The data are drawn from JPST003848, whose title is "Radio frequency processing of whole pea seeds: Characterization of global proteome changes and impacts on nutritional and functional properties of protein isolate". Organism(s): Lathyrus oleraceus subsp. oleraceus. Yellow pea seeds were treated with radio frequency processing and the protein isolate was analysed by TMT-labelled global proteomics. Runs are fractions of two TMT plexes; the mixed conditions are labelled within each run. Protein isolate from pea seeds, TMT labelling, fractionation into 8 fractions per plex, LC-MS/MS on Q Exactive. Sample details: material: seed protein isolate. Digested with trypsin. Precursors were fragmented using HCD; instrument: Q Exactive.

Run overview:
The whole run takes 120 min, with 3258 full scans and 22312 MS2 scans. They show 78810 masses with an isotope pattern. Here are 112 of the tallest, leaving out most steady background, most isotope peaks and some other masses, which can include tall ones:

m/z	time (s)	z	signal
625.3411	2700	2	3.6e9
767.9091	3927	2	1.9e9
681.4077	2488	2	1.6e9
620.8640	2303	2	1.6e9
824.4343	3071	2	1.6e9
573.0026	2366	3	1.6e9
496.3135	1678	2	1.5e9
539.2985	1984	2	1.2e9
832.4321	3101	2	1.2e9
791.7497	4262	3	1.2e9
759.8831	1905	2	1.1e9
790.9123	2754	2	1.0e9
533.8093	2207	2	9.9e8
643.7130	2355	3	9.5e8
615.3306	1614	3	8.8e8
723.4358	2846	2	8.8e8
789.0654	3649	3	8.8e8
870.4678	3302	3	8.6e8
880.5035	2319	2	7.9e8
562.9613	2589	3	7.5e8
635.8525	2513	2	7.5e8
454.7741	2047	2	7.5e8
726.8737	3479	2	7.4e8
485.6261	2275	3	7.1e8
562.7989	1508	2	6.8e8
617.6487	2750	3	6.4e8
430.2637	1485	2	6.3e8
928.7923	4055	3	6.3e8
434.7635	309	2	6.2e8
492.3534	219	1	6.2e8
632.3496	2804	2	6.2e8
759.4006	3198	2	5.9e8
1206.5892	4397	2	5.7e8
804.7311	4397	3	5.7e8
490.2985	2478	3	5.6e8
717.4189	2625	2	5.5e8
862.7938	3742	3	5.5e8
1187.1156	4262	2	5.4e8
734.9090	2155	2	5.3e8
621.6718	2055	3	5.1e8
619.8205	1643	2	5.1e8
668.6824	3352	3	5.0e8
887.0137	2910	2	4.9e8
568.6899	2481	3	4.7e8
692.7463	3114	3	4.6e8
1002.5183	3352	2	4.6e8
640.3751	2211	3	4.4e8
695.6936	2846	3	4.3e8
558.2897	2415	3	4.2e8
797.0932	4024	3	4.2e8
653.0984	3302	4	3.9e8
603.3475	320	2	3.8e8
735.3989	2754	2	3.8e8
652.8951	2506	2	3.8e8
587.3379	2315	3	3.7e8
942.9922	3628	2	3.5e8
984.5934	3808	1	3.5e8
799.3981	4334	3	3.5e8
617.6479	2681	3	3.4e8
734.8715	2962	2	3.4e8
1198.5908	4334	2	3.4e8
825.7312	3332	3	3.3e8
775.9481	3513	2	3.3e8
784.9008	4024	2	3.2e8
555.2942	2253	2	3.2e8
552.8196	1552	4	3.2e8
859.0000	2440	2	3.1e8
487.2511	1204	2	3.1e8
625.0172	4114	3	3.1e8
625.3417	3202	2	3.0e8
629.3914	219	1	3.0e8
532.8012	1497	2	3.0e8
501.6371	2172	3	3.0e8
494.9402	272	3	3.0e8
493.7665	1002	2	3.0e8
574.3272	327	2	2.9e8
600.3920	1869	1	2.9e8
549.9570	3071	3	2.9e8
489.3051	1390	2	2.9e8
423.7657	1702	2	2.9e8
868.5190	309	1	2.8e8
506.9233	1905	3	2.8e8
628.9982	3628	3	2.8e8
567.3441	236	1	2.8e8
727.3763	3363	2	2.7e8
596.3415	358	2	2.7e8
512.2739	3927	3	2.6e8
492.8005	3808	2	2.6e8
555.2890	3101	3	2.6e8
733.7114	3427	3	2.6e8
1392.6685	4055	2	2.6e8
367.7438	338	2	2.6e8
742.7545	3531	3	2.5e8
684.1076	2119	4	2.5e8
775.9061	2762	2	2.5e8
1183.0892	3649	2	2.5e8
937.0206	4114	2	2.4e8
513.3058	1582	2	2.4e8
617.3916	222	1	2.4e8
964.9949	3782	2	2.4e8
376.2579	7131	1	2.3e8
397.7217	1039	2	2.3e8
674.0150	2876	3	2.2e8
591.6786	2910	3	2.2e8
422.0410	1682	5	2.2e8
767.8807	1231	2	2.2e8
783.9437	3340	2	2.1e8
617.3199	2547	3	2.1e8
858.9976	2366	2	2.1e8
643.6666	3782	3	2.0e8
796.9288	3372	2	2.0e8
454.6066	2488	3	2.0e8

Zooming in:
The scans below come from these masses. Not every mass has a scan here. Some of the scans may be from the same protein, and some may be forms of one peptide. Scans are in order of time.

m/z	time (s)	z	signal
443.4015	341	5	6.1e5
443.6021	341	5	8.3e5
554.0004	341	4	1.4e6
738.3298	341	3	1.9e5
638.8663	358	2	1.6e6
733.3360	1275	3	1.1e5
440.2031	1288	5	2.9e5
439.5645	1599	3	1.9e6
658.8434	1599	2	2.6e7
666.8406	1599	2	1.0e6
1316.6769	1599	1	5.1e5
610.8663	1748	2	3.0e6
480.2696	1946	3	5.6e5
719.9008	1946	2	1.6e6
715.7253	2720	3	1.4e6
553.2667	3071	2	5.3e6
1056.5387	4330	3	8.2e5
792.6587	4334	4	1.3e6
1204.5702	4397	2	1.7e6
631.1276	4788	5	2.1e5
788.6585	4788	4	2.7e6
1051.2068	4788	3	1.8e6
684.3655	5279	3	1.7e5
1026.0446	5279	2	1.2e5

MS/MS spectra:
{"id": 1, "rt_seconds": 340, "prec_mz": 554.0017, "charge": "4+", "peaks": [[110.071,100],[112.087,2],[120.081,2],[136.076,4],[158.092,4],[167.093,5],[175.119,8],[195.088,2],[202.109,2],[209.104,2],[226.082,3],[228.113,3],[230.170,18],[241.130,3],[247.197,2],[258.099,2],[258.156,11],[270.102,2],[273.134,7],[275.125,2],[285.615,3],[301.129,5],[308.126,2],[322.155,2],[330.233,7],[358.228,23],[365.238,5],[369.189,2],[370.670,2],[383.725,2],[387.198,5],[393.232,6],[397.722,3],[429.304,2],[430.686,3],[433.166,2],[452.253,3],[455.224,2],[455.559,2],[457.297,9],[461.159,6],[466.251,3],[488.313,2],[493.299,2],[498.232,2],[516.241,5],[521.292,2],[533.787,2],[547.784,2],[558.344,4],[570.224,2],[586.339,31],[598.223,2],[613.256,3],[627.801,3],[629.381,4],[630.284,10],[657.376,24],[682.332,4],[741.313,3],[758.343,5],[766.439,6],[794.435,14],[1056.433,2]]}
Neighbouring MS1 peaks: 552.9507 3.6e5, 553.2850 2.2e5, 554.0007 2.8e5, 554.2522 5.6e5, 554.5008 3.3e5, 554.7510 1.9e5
Sequence: [TMT6plex]-QVEAHHYCGHQNEEM[Oxidation]R
Estimated confidence: 99%
From: Oil body-associated protein 1A (KIW84_052913, A0A9D4WRN6)
What each peak is:
110.071	Imm-H
586.339	b3
657.376	b4
358.228	b1
230.170	whole tag
794.435	b5
258.156	y2-CH4SO
630.284	y5-CH4SO
457.297	b2
175.119	y1
273.134	internal HY-CO
330.233	a1
766.439	a5
461.159	internal HYCG
167.093	internal GH-CO
301.129	internal HY
387.198	y3-CH4SO
516.241	y4-CH4SO
758.343	y6-CH4SO
158.092	y1-NH3
629.381	a4
136.076	Imm-Y
558.344	a3
466.251	b6++
627.801	b9++
397.722	b5++
112.087	Imm-R-NH3
322.155	y2
209.104	internal AH
429.304	a2
195.088	internal GH
275.125	internal HH
547.784	b7++

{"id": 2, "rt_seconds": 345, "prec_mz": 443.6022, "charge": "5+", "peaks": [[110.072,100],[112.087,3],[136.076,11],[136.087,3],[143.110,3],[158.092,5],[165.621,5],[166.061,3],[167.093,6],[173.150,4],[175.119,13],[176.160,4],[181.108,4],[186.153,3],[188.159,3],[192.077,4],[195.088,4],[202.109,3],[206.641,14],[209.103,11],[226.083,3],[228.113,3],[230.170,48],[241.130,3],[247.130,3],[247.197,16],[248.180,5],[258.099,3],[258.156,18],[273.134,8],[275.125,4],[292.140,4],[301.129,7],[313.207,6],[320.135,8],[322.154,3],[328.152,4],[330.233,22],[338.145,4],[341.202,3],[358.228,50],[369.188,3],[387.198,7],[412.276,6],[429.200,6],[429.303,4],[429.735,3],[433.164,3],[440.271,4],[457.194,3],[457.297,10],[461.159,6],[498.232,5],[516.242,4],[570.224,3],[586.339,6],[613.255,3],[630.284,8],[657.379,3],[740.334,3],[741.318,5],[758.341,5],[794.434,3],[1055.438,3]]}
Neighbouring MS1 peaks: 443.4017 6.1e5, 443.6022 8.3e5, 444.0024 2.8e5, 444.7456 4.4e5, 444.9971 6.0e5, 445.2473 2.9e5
Sequence: [TMT6plex]-QVEAHHYCGHQNEEM[Oxidation]R as its M+1 isotope
Estimated confidence: 60%
From: Oil body-associated protein 1A (KIW84_052913, A0A9D4WRN6), if the peptide is right
What each peak is:
110.072	Imm-H
358.228	b1
230.170	whole tag
330.233	a1
258.156	y2-CH4SO
175.119	y1
209.103	internal AH
136.076	Imm-Y
457.297	b2
273.134	internal HY-CO
320.135	internal EAH-H2O
630.284	y5-CH4SO
387.198	y3-CH4SO
301.129	internal HY
167.093	internal GH-CO
586.339	b3
461.159	internal HYCG
758.341	y6-CH4SO
158.092	y1-NH3
181.108	internal AH-CO
516.242	y4-CH4SO
195.088	internal GH
429.303	a2
440.271	b2-NH3
275.125	internal HH
338.145	internal EAH
657.379	b4
322.154	y2
794.434	b5
112.087	Imm-R-NH3
1055.438	y9-CH4SO
247.130	internal HH-CO

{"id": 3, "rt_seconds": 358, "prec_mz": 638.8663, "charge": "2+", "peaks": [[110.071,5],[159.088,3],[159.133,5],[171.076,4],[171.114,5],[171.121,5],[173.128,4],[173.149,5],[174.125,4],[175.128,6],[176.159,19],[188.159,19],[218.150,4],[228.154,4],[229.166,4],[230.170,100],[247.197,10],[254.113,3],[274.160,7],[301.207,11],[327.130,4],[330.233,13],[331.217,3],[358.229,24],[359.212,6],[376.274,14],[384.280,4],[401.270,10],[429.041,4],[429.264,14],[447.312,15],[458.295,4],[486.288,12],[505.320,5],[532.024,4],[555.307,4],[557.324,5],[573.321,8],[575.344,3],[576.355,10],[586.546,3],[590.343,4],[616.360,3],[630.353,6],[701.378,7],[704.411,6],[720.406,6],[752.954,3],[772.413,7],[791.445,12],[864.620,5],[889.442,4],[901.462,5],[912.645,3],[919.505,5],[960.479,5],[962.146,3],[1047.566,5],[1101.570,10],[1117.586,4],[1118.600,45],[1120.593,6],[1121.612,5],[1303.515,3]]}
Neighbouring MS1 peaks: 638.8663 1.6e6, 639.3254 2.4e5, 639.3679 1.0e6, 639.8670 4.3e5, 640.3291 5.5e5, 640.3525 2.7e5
Sequence: [TMT6plex]-QQSQAEK[TMT6plex]
Estimated confidence: 60%
Competing matches: [TMT6plex]-QQQSAEK[TMT6plex], 15%
What each peak is for the leading candidate:
230.170	whole tag
358.229	b1
376.274	y1
330.233	a1
791.445	y5
486.288	b2
576.355	y3
573.321	b3
701.378	b4
772.413	b5
704.411	y4
630.353	parent-NH3++
901.462	b6
505.320	y2
919.505	y6
458.295	a2
555.307	b3-H2O

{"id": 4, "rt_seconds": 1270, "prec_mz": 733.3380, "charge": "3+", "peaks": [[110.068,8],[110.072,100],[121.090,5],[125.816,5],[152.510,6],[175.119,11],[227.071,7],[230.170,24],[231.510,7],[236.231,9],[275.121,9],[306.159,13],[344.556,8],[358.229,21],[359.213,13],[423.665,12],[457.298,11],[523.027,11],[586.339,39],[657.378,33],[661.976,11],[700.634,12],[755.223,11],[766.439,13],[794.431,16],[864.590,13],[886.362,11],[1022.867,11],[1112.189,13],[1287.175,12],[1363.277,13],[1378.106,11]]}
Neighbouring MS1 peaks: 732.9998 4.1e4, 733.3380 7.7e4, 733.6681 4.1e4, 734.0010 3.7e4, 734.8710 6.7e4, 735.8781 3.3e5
Sequence: [TMT6plex]-QVEAHHYCGHQNEEMR as its M+1 isotope
Estimated confidence: 85%
From: Oil body-associated protein 1A (KIW84_052913, A0A9D4WRN6)
What each peak is:
110.072	Imm-H
586.339	b3
657.378	b4
230.170	whole tag
358.229	b1
794.431	b5
306.159	y2
766.439	a5
457.298	b2
175.119	y1

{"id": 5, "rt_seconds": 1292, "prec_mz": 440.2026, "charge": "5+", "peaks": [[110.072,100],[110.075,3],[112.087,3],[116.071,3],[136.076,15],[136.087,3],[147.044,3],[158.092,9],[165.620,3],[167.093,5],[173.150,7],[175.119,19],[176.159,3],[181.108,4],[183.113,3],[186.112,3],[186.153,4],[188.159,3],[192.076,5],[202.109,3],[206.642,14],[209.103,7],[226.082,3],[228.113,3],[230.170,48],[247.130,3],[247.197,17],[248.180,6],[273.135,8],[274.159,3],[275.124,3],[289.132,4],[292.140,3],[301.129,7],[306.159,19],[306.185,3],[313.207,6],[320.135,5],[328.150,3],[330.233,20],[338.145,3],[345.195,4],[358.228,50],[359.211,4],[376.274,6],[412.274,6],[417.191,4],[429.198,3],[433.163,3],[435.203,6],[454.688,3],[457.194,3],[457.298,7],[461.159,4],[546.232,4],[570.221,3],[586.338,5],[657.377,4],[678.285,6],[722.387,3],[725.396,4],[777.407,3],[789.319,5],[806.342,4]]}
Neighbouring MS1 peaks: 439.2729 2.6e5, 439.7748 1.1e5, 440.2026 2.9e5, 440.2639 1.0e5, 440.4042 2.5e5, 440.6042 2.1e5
Against scan 1, this peptide measures about 16.00 Da lighter. The peaks in common include that scan's b1, b2, b3, b4 and y1. Moved by the same mass: that scan's y2 to 306.159.
Sequence: [TMT6plex]-QVEAHHYCGHQNEEMR
Estimated confidence: 99%
From: Oil body-associated protein 1A (KIW84_052913, A0A9D4WRN6)
What each peak is:
110.072	Imm-H
358.228	b1
230.170	whole tag
330.233	a1
306.159	y2
175.119	y1
136.076	Imm-Y
158.092	y1-NH3
273.135	internal HY-CO
457.298	b2
209.103	internal AH
301.129	internal HY
435.203	y3
678.285	y5
320.135	internal EAH-H2O
586.338	b3
789.319	y6-NH3
657.377	b4
806.342	y6
289.132	y2-NH3
181.108	internal AH-CO
461.159	internal HYCG
546.232	y4-H2O
417.191	y3-H2O
275.124	internal HH
777.407	b5-NH3
112.087	Imm-R-NH3
247.130	internal HH-CO
338.145	internal EAH

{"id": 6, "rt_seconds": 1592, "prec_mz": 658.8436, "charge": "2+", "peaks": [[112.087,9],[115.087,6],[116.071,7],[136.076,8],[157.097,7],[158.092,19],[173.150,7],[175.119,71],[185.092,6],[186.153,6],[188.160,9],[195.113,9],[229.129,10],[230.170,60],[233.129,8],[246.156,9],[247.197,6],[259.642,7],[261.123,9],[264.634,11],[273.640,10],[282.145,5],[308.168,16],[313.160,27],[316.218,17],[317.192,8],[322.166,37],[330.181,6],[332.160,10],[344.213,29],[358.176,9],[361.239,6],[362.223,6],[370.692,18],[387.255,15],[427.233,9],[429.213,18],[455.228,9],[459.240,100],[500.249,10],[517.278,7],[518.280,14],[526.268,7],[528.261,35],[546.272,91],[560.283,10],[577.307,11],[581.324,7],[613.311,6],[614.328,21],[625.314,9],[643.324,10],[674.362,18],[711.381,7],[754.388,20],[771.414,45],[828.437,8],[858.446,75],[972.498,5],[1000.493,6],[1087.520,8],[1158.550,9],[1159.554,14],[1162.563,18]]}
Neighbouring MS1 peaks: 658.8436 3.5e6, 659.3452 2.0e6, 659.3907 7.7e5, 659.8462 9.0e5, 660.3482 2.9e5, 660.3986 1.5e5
Sequence: [TMT6plex]-NDSPPPYAAR
Estimated confidence: 99%
From: Oil body-associated protein 1A (KIW84_052913, A0A9D4WRN6)
What each peak is:
459.240	b2
546.272	b3
858.446	y8
175.119	y1
230.170	whole tag
771.414	y7
528.261	b3-H2O
344.213	b1
754.388	y7-NH3
158.092	y1-NH3
674.362	y6
429.213	internal PPYA
316.218	a1
518.280	a3
577.307	y5
229.129	y2-NH3
500.249	internal PPYAA
560.283	y5-NH3
643.324	b4
332.160	internal PYA
112.087	Imm-R-NH3
455.228	internal PPPY
358.176	internal PPY
195.113	internal PP
625.314	b4-H2O
261.123	internal PY
246.156	y2
233.129	internal PY-CO
136.076	Imm-Y
317.192	y3
526.268	internal PPPYA
157.097	internal SP-CO
1000.493	b7
185.092	internal SP
972.498	a7
282.145	internal SPP

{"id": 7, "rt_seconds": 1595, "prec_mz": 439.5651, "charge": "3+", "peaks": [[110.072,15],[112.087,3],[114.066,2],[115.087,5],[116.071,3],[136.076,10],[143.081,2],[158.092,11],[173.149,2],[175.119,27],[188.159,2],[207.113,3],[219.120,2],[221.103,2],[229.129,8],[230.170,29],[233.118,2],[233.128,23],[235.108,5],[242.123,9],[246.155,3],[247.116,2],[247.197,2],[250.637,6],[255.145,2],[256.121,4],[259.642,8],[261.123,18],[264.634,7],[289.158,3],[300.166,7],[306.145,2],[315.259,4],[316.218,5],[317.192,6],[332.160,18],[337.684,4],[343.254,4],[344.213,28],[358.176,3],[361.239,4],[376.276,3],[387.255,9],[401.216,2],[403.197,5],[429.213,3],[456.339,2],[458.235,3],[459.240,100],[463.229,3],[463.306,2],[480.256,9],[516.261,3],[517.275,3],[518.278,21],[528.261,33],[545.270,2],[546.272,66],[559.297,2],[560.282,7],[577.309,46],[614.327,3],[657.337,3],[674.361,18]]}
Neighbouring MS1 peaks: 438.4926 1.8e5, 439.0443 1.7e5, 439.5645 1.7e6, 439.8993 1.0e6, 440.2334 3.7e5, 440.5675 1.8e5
Same neutral mass as scan 6, at another charge and at about the same time. Recurring here: scan 6's b1, b2, b3, y1, y2, y3, y5 and y6.
Sequence: [TMT6plex]-NDSPPPYAAR
Estimated confidence: 99%
From: Oil body-associated protein 1A (KIW84_052913, A0A9D4WRN6)
What each peak is:
459.240	b2
546.272	b3
577.309	y5
528.261	b3-H2O
230.170	whole tag
344.213	b1
175.119	y1
233.128	internal PY-CO
518.278	a3
674.361	y6
261.123	internal PY
332.160	internal PYA
158.092	y1-NH3
136.076	Imm-Y
480.256	y4
229.129	y2-NH3
300.166	y3-NH3
560.282	y5-NH3
317.192	y3
235.108	internal YA
403.197	internal PYAA
115.087	internal AA-CO
316.218	a1
337.684	y6++
358.176	internal PPY
429.213	internal PPYA
657.337	y6-NH3
246.155	y2
112.087	Imm-R-NH3
289.158	y5++
207.113	internal YA-CO
463.229	y4-NH3
143.081	internal AA
306.145	internal YAA

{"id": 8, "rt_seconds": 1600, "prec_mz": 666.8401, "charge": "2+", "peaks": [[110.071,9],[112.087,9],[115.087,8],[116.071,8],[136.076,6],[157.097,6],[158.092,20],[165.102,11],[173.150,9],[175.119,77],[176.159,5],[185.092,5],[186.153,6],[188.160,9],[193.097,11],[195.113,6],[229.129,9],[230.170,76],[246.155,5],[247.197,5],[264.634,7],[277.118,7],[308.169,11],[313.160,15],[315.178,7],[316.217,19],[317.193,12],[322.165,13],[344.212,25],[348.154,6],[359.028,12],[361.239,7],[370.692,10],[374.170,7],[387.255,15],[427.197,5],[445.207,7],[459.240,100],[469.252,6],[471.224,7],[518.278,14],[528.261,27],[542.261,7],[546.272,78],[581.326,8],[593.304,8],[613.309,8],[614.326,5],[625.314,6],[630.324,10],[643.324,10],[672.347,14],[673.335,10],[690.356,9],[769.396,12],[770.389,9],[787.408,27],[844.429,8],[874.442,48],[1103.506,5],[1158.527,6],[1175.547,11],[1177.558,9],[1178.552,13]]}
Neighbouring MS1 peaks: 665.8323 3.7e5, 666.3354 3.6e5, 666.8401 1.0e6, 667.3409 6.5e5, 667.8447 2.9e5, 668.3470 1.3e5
Against scan 7, this peptide measures about 15.99 Da heavier. Shared peaks include that scan's b1, b2, b3, y1, y2 and y3. Moved by the same mass: that scan's y5 to 593.304, y6 to 690.356.
Sequence: [TMT6plex]-NDSPPP[Oxidation]YAAR
Estimated confidence: 70%
From: Oil body-associated protein 1A (KIW84_052913, A0A9D4WRN6), if the peptide is right
What each peak is:
459.240	b2
546.272	b3
175.119	y1
230.170	whole tag
874.442	y8
528.261	b3-H2O
787.408	y7
344.212	b1
158.092	y1-NH3
316.217	a1
518.278	a3
317.193	y3
643.324	b4
673.335	y6-NH3
229.129	y2-NH3
690.356	y6
112.087	Imm-R-NH3
770.389	y7-NH3
593.304	y5
445.207	internal PP[Oxidation]YA
542.261	internal PPP[Oxidation]YA
471.224	internal PPP[Oxidation]Y
277.118	internal P[Oxidation]Y
374.170	internal PP[Oxidation]Y
625.314	b4-H2O
136.076	Imm-Y
195.113	internal PP
348.154	internal P[Oxidation]YA
157.097	internal SP-CO
185.092	internal SP
246.155	y2

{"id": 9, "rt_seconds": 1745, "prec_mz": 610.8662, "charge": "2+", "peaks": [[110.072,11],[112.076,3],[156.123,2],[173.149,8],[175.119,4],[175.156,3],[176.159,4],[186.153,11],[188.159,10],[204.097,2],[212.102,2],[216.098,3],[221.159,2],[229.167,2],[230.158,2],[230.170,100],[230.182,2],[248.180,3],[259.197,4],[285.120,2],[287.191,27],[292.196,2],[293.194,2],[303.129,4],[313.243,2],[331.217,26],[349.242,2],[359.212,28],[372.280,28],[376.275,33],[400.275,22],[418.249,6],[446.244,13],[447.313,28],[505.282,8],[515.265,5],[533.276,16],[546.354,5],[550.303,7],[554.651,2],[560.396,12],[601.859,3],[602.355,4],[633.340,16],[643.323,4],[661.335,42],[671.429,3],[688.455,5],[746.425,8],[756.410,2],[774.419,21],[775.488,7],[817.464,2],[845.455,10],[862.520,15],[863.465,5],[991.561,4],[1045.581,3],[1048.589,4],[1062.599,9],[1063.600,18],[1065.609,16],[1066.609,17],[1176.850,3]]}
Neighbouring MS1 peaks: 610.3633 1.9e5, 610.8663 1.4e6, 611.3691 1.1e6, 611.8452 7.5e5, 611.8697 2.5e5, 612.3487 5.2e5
Sequence: [TMT6plex]-ESSQLAK[TMT6plex]
Estimated confidence: 99%
From: STI1 domain-containing protein (KIW84_042089, A0A9D4XES0)
What each peak is:
230.170	whole tag
661.335	b4
376.275	y1
359.212	b1
447.313	y2
331.217	a1
774.419	b5
633.340	a4
533.276	b3
862.520	y6
446.244	b2
560.396	y3
845.455	b6
505.282	a3
746.425	a5
775.488	y5
418.249	a2
515.265	b3-H2O
688.455	y4
303.129	internal SSQ
643.323	b4-H2O
602.355	parent-NH3++
671.429	y4-NH3
216.098	internal SQ
601.859	parent-H2O++
817.464	a6
285.120	internal SSQ-H2O
756.410	b5-H2O

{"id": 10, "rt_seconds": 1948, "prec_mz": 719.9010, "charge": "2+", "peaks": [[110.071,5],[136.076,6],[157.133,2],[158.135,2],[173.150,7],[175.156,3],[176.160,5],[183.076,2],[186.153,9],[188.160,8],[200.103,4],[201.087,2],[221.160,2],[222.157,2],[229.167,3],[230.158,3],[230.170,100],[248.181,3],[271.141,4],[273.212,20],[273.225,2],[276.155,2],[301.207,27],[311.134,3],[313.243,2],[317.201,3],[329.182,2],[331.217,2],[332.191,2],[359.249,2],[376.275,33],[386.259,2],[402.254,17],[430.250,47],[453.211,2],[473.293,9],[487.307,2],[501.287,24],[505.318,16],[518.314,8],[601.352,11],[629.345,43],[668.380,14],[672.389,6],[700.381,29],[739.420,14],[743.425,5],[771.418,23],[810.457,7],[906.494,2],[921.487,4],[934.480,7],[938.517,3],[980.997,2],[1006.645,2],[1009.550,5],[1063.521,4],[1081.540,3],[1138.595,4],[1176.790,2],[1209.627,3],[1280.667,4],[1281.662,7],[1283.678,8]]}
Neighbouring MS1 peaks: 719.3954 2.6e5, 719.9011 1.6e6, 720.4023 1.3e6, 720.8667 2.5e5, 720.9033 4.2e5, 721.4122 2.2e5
Sequence: [TMT6plex]-AEAQAAYEK[TMT6plex]
Estimated confidence: 99%
From: STI1 domain-containing protein (KIW84_042089, A0A9D4XES0)
What each peak is:
230.170	whole tag
430.250	b2
629.345	b4
376.275	y1
700.381	b5
301.207	b1
501.287	b3
771.418	b6
273.212	a1
402.254	a2
505.318	y2
739.420	y4
668.380	y3
601.352	a4
473.293	a3
810.457	y5
934.480	b7
136.076	Imm-Y
672.389	a5
743.425	a6
1009.550	y7
200.103	internal AQ
271.141	internal AQA
1063.521	b8
921.487	y6-NH3
1138.595	y8
938.517	y6
201.087	internal EA
359.249	y1-NH3
487.307	y2-H2O
183.076	internal EA-H2O

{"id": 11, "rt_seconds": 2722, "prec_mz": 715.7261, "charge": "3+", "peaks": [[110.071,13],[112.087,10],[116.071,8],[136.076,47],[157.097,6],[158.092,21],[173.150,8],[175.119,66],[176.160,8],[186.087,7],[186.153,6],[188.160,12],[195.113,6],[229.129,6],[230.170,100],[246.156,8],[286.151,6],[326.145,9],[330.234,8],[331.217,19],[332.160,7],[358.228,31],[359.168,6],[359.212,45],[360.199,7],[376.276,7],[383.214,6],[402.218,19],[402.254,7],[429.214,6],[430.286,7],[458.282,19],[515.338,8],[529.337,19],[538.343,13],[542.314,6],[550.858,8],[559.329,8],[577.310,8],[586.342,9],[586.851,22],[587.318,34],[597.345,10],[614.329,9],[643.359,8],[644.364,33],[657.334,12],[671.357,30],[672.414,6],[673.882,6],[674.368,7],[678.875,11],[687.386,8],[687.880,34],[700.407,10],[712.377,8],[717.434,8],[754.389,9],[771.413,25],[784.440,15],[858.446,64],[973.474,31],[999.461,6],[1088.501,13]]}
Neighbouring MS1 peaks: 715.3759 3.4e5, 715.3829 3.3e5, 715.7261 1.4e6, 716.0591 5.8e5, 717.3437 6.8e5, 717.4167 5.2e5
Against scan 7, this peptide measures about 828.48 Da heavier. Recurring here: scan 7's y1, y2, y5 and y6.
Sequence: [TMT6plex]-EVELK[TMT6plex]N[Deamidated]DSPPPYAAR
Estimated confidence: 99%
From: Oil body-associated protein 1A (KIW84_052913, A0A9D4WRN6)
What each peak is:
230.170	whole tag
175.119	y1
858.446	y8
136.076	Imm-Y
359.212	b1
687.880	b8++
644.364	b7++
973.474	y9
771.413	y7
586.851	b6++
158.092	y1-NH3
529.337	b5++
331.217	a1
458.282	b2
1088.501	y10
657.334	y6-NH3
678.875	b8-H2O++
112.087	Imm-R-NH3
700.407	b4
754.389	y7-NH3
246.156	y2
559.329	a3
577.310	y5
674.368	y6
332.160	internal PYA
430.286	a2
229.129	y2-NH3
672.414	a4
195.113	internal PP
429.214	internal PPYA

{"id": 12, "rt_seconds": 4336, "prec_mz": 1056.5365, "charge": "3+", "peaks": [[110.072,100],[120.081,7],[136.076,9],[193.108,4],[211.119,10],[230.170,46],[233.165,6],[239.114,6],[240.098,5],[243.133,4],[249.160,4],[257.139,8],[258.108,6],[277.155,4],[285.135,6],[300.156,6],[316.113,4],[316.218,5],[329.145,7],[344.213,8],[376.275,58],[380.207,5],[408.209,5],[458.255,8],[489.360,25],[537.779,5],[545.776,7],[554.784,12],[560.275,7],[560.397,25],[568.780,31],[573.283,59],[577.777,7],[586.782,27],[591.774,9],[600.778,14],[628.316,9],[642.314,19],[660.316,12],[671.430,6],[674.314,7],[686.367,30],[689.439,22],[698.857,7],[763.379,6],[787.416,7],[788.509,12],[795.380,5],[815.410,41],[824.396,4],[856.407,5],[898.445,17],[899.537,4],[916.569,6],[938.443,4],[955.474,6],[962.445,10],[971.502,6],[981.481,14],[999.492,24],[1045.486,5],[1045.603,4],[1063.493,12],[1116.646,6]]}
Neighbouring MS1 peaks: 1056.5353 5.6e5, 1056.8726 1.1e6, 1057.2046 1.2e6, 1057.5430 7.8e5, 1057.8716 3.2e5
Sequence: [TMT6plex]-NNDLEM[Oxidation]THFIEGEYLAEQVEAIK[TMT6plex]
Estimated confidence: 99%
From: Ferritin-1, chloroplastic (P19975)
What each peak is:
110.072	Imm-H
573.283	b3
376.275	y1
230.170	whole tag
815.410	b5
686.367	b4
489.360	y2
560.397	y3
999.492	b7-CH4SO
689.439	y4
898.445	b6-CH4SO
600.778	b8++
1063.493	b7
788.509	y5
211.119	internal TH-CO
962.445	b6
136.076	Imm-Y
591.774	b8-H2O++
458.255	b2
344.213	b1
257.139	internal HF-CO
674.314	b9++
120.081	Imm-F
787.416	a5
329.145	internal AEQ
285.135	internal HF
916.569	y6
671.430	y4-H2O
258.108	internal EQ
1116.646	y8
300.156	internal IEG
239.114	internal TH
240.098	internal EQ-H2O
316.218	a1
795.380	b11++
1045.486	b7-H2O
1045.603	y7
316.113	internal EGE
249.160	internal YL-CO
277.155	internal YL
899.537	y6-NH3
243.133	internal LE

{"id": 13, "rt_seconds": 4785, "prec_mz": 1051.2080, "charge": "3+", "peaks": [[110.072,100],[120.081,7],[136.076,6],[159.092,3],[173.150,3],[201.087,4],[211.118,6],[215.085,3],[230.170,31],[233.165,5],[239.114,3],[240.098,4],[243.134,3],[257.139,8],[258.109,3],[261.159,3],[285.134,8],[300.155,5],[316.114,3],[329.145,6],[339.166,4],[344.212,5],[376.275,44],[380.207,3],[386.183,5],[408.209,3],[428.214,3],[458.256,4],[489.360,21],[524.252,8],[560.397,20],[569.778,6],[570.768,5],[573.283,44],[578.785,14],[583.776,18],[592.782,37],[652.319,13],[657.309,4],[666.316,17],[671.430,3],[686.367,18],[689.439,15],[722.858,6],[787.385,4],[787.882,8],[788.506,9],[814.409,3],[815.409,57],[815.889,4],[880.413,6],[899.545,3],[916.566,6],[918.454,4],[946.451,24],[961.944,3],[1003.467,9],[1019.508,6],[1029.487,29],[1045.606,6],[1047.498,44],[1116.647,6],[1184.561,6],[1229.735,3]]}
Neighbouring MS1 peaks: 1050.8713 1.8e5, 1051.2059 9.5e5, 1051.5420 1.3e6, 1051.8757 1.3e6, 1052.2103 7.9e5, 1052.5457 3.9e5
Relative to scan 12, the neutral mass is about 15.99 Da lighter. Recurring here: that scan's y1, y2, y3, y4, y5, y6, y7 and y8. Shifted by that mass, divided by the ion's charge: that scan's b6 to 946.451, b7 to 1047.498, b8++ to 592.782, b9++ to 666.316, b11++ to 787.385.
Sequence: [TMT6plex]-NNDLEMTHFIEGEYLAEQVEAIK[TMT6plex]
Estimated confidence: 99%
From: Ferritin-1, chloroplastic (P19975)
What each peak is:
110.072	Imm-H
815.409	b5
376.275	y1
573.283	b3
1047.498	b7
592.782	b8++
230.170	whole tag
1029.487	b7-H2O
946.451	b6
489.360	y2
560.397	y3
686.367	b4
583.776	b8-H2O++
666.316	b9++
689.439	y4
788.506	y5
285.134	internal HF
257.139	internal HF-CO
120.081	Imm-F
1116.647	y8
136.076	Imm-Y
1019.508	a7
211.118	internal TH-CO
916.566	y6
1045.606	y7
722.858	b10++
1184.561	b8
880.413	b13++
329.145	internal AEQ
300.155	internal IEG
344.212	b1
386.183	internal THF
233.165	internal FI-CO
815.889	b12++
240.098	internal EQ-H2O
787.385	b11++
201.087	internal AE
657.309	b9-H2O++
458.256	b2
918.454	a6
671.430	y4-H2O
239.114	internal TH
258.109	internal EQ
243.134	internal LE
961.944	b14++
1229.735	y9
261.159	internal FI
899.545	y6-NH3
316.114	internal EGE
428.214	internal AEQV

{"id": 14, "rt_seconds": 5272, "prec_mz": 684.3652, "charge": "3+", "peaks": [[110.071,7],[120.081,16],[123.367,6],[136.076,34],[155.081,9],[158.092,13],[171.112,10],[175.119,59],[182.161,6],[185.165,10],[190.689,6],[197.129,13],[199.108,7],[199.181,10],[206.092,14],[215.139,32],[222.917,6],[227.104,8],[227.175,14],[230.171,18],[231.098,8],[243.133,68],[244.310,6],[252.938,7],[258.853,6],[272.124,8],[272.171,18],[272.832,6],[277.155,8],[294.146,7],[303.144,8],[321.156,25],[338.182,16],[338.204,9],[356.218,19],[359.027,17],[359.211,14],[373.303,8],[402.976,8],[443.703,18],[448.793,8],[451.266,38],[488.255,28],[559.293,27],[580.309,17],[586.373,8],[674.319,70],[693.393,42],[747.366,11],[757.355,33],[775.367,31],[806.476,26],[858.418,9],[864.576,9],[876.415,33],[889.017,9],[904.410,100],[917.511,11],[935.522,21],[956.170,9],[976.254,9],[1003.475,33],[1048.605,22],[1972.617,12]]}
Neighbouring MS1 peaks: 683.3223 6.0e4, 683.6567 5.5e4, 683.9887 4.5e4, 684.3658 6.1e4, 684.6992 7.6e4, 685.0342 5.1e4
Sequence: [TMT6plex]-EEADTEVLEILELYR
Estimated confidence: 99%
From: proline--tRNA ligase (KIW84_030807, A0A9D4XU55)
What each peak is:
904.410	b6
674.319	b4
243.133	internal LE
175.119	y1
693.393	y5
451.266	y3
136.076	Imm-Y
1003.475	b7
757.355	b5-H2O
876.415	a6
215.139	internal LE-CO
775.367	b5
488.255	b2
559.293	b3
806.476	y6
321.156	y2-NH3
1048.605	y8
935.522	y7
356.218	internal LEI
230.171	whole tag
580.309	y4
338.182	y2
227.175	internal IL
359.211	b1
158.092	y1-NH3
917.511	y7-H2O
199.181	internal IL-CO
338.204	internal LEI-H2O
277.155	internal LY
231.098	internal TE

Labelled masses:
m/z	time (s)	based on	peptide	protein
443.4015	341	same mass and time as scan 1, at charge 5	[TMT6plex]-QVEAHHYCGHQNEEM[Oxidation]R	Oil body-associated protein 1A (A0A9D4WRN6)
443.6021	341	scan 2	[TMT6plex]-QVEAHHYCGHQNEEM[Oxidation]R as its M+1 isotope (uncertain)	Oil body-associated protein 1A (A0A9D4WRN6), if the peptide is right
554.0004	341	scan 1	[TMT6plex]-QVEAHHYCGHQNEEM[Oxidation]R	Oil body-associated protein 1A (A0A9D4WRN6)
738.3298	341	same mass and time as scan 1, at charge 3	[TMT6plex]-QVEAHHYCGHQNEEM[Oxidation]R	Oil body-associated protein 1A (A0A9D4WRN6)
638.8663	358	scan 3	[TMT6plex]-QQSQAEK[TMT6plex] (uncertain)	-
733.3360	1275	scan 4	[TMT6plex]-QVEAHHYCGHQNEEMR as its M+1 isotope	Oil body-associated protein 1A (A0A9D4WRN6)
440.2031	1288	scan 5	[TMT6plex]-QVEAHHYCGHQNEEMR	Oil body-associated protein 1A (A0A9D4WRN6)
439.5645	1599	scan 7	[TMT6plex]-NDSPPPYAAR	Oil body-associated protein 1A (A0A9D4WRN6)
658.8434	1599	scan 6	[TMT6plex]-NDSPPPYAAR	Oil body-associated protein 1A (A0A9D4WRN6)
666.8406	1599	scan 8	[TMT6plex]-NDSPPP[Oxidation]YAAR (uncertain)	Oil body-associated protein 1A (A0A9D4WRN6), if the peptide is right
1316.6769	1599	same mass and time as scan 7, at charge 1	[TMT6plex]-NDSPPPYAAR	Oil body-associated protein 1A (A0A9D4WRN6)
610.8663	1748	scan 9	[TMT6plex]-ESSQLAK[TMT6plex]	STI1 domain-containing protein (A0A9D4XES0)
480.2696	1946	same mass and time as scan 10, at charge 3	[TMT6plex]-AEAQAAYEK[TMT6plex]	STI1 domain-containing protein (A0A9D4XES0)
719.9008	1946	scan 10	[TMT6plex]-AEAQAAYEK[TMT6plex]	STI1 domain-containing protein (A0A9D4XES0)
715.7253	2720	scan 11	[TMT6plex]-EVELK[TMT6plex]N[Deamidated]DSPPPYAAR	Oil body-associated protein 1A (A0A9D4WRN6)
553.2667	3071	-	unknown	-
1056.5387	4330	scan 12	[TMT6plex]-NNDLEM[Oxidation]THFIEGEYLAEQVEAIK[TMT6plex]	Ferritin-1, chloroplastic (P19975)
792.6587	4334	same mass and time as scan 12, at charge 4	[TMT6plex]-NNDLEM[Oxidation]THFIEGEYLAEQVEAIK[TMT6plex]	Ferritin-1, chloroplastic (P19975)
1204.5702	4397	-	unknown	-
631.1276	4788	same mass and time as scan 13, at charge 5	[TMT6plex]-NNDLEMTHFIEGEYLAEQVEAIK[TMT6plex]	Ferritin-1, chloroplastic (P19975)
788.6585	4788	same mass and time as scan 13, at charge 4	[TMT6plex]-NNDLEMTHFIEGEYLAEQVEAIK[TMT6plex]	Ferritin-1, chloroplastic (P19975)
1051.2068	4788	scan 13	[TMT6plex]-NNDLEMTHFIEGEYLAEQVEAIK[TMT6plex]	Ferritin-1, chloroplastic (P19975)
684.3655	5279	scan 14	[TMT6plex]-EEADTEVLEILELYR	proline--tRNA ligase (A0A9D4XU55)
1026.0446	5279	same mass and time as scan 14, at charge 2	[TMT6plex]-EEADTEVLEILELYR	proline--tRNA ligase (A0A9D4XU55)

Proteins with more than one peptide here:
- Scans 1, 4, 5, 6, 7 and 11: 3 peptides of Oil body-associated protein 1A (KIW84_052913, A0A9D4WRN6). These scans cover residues 55-70 and 222-236 of its 239 residues. Scans 2 and 8 may belong here too.
- Scans 9 and 10: 2 peptides of STI1 domain-containing protein (KIW84_042089, A0A9D4XES0). These scans cover residues 112-118 and 259-267 of its 441 residues.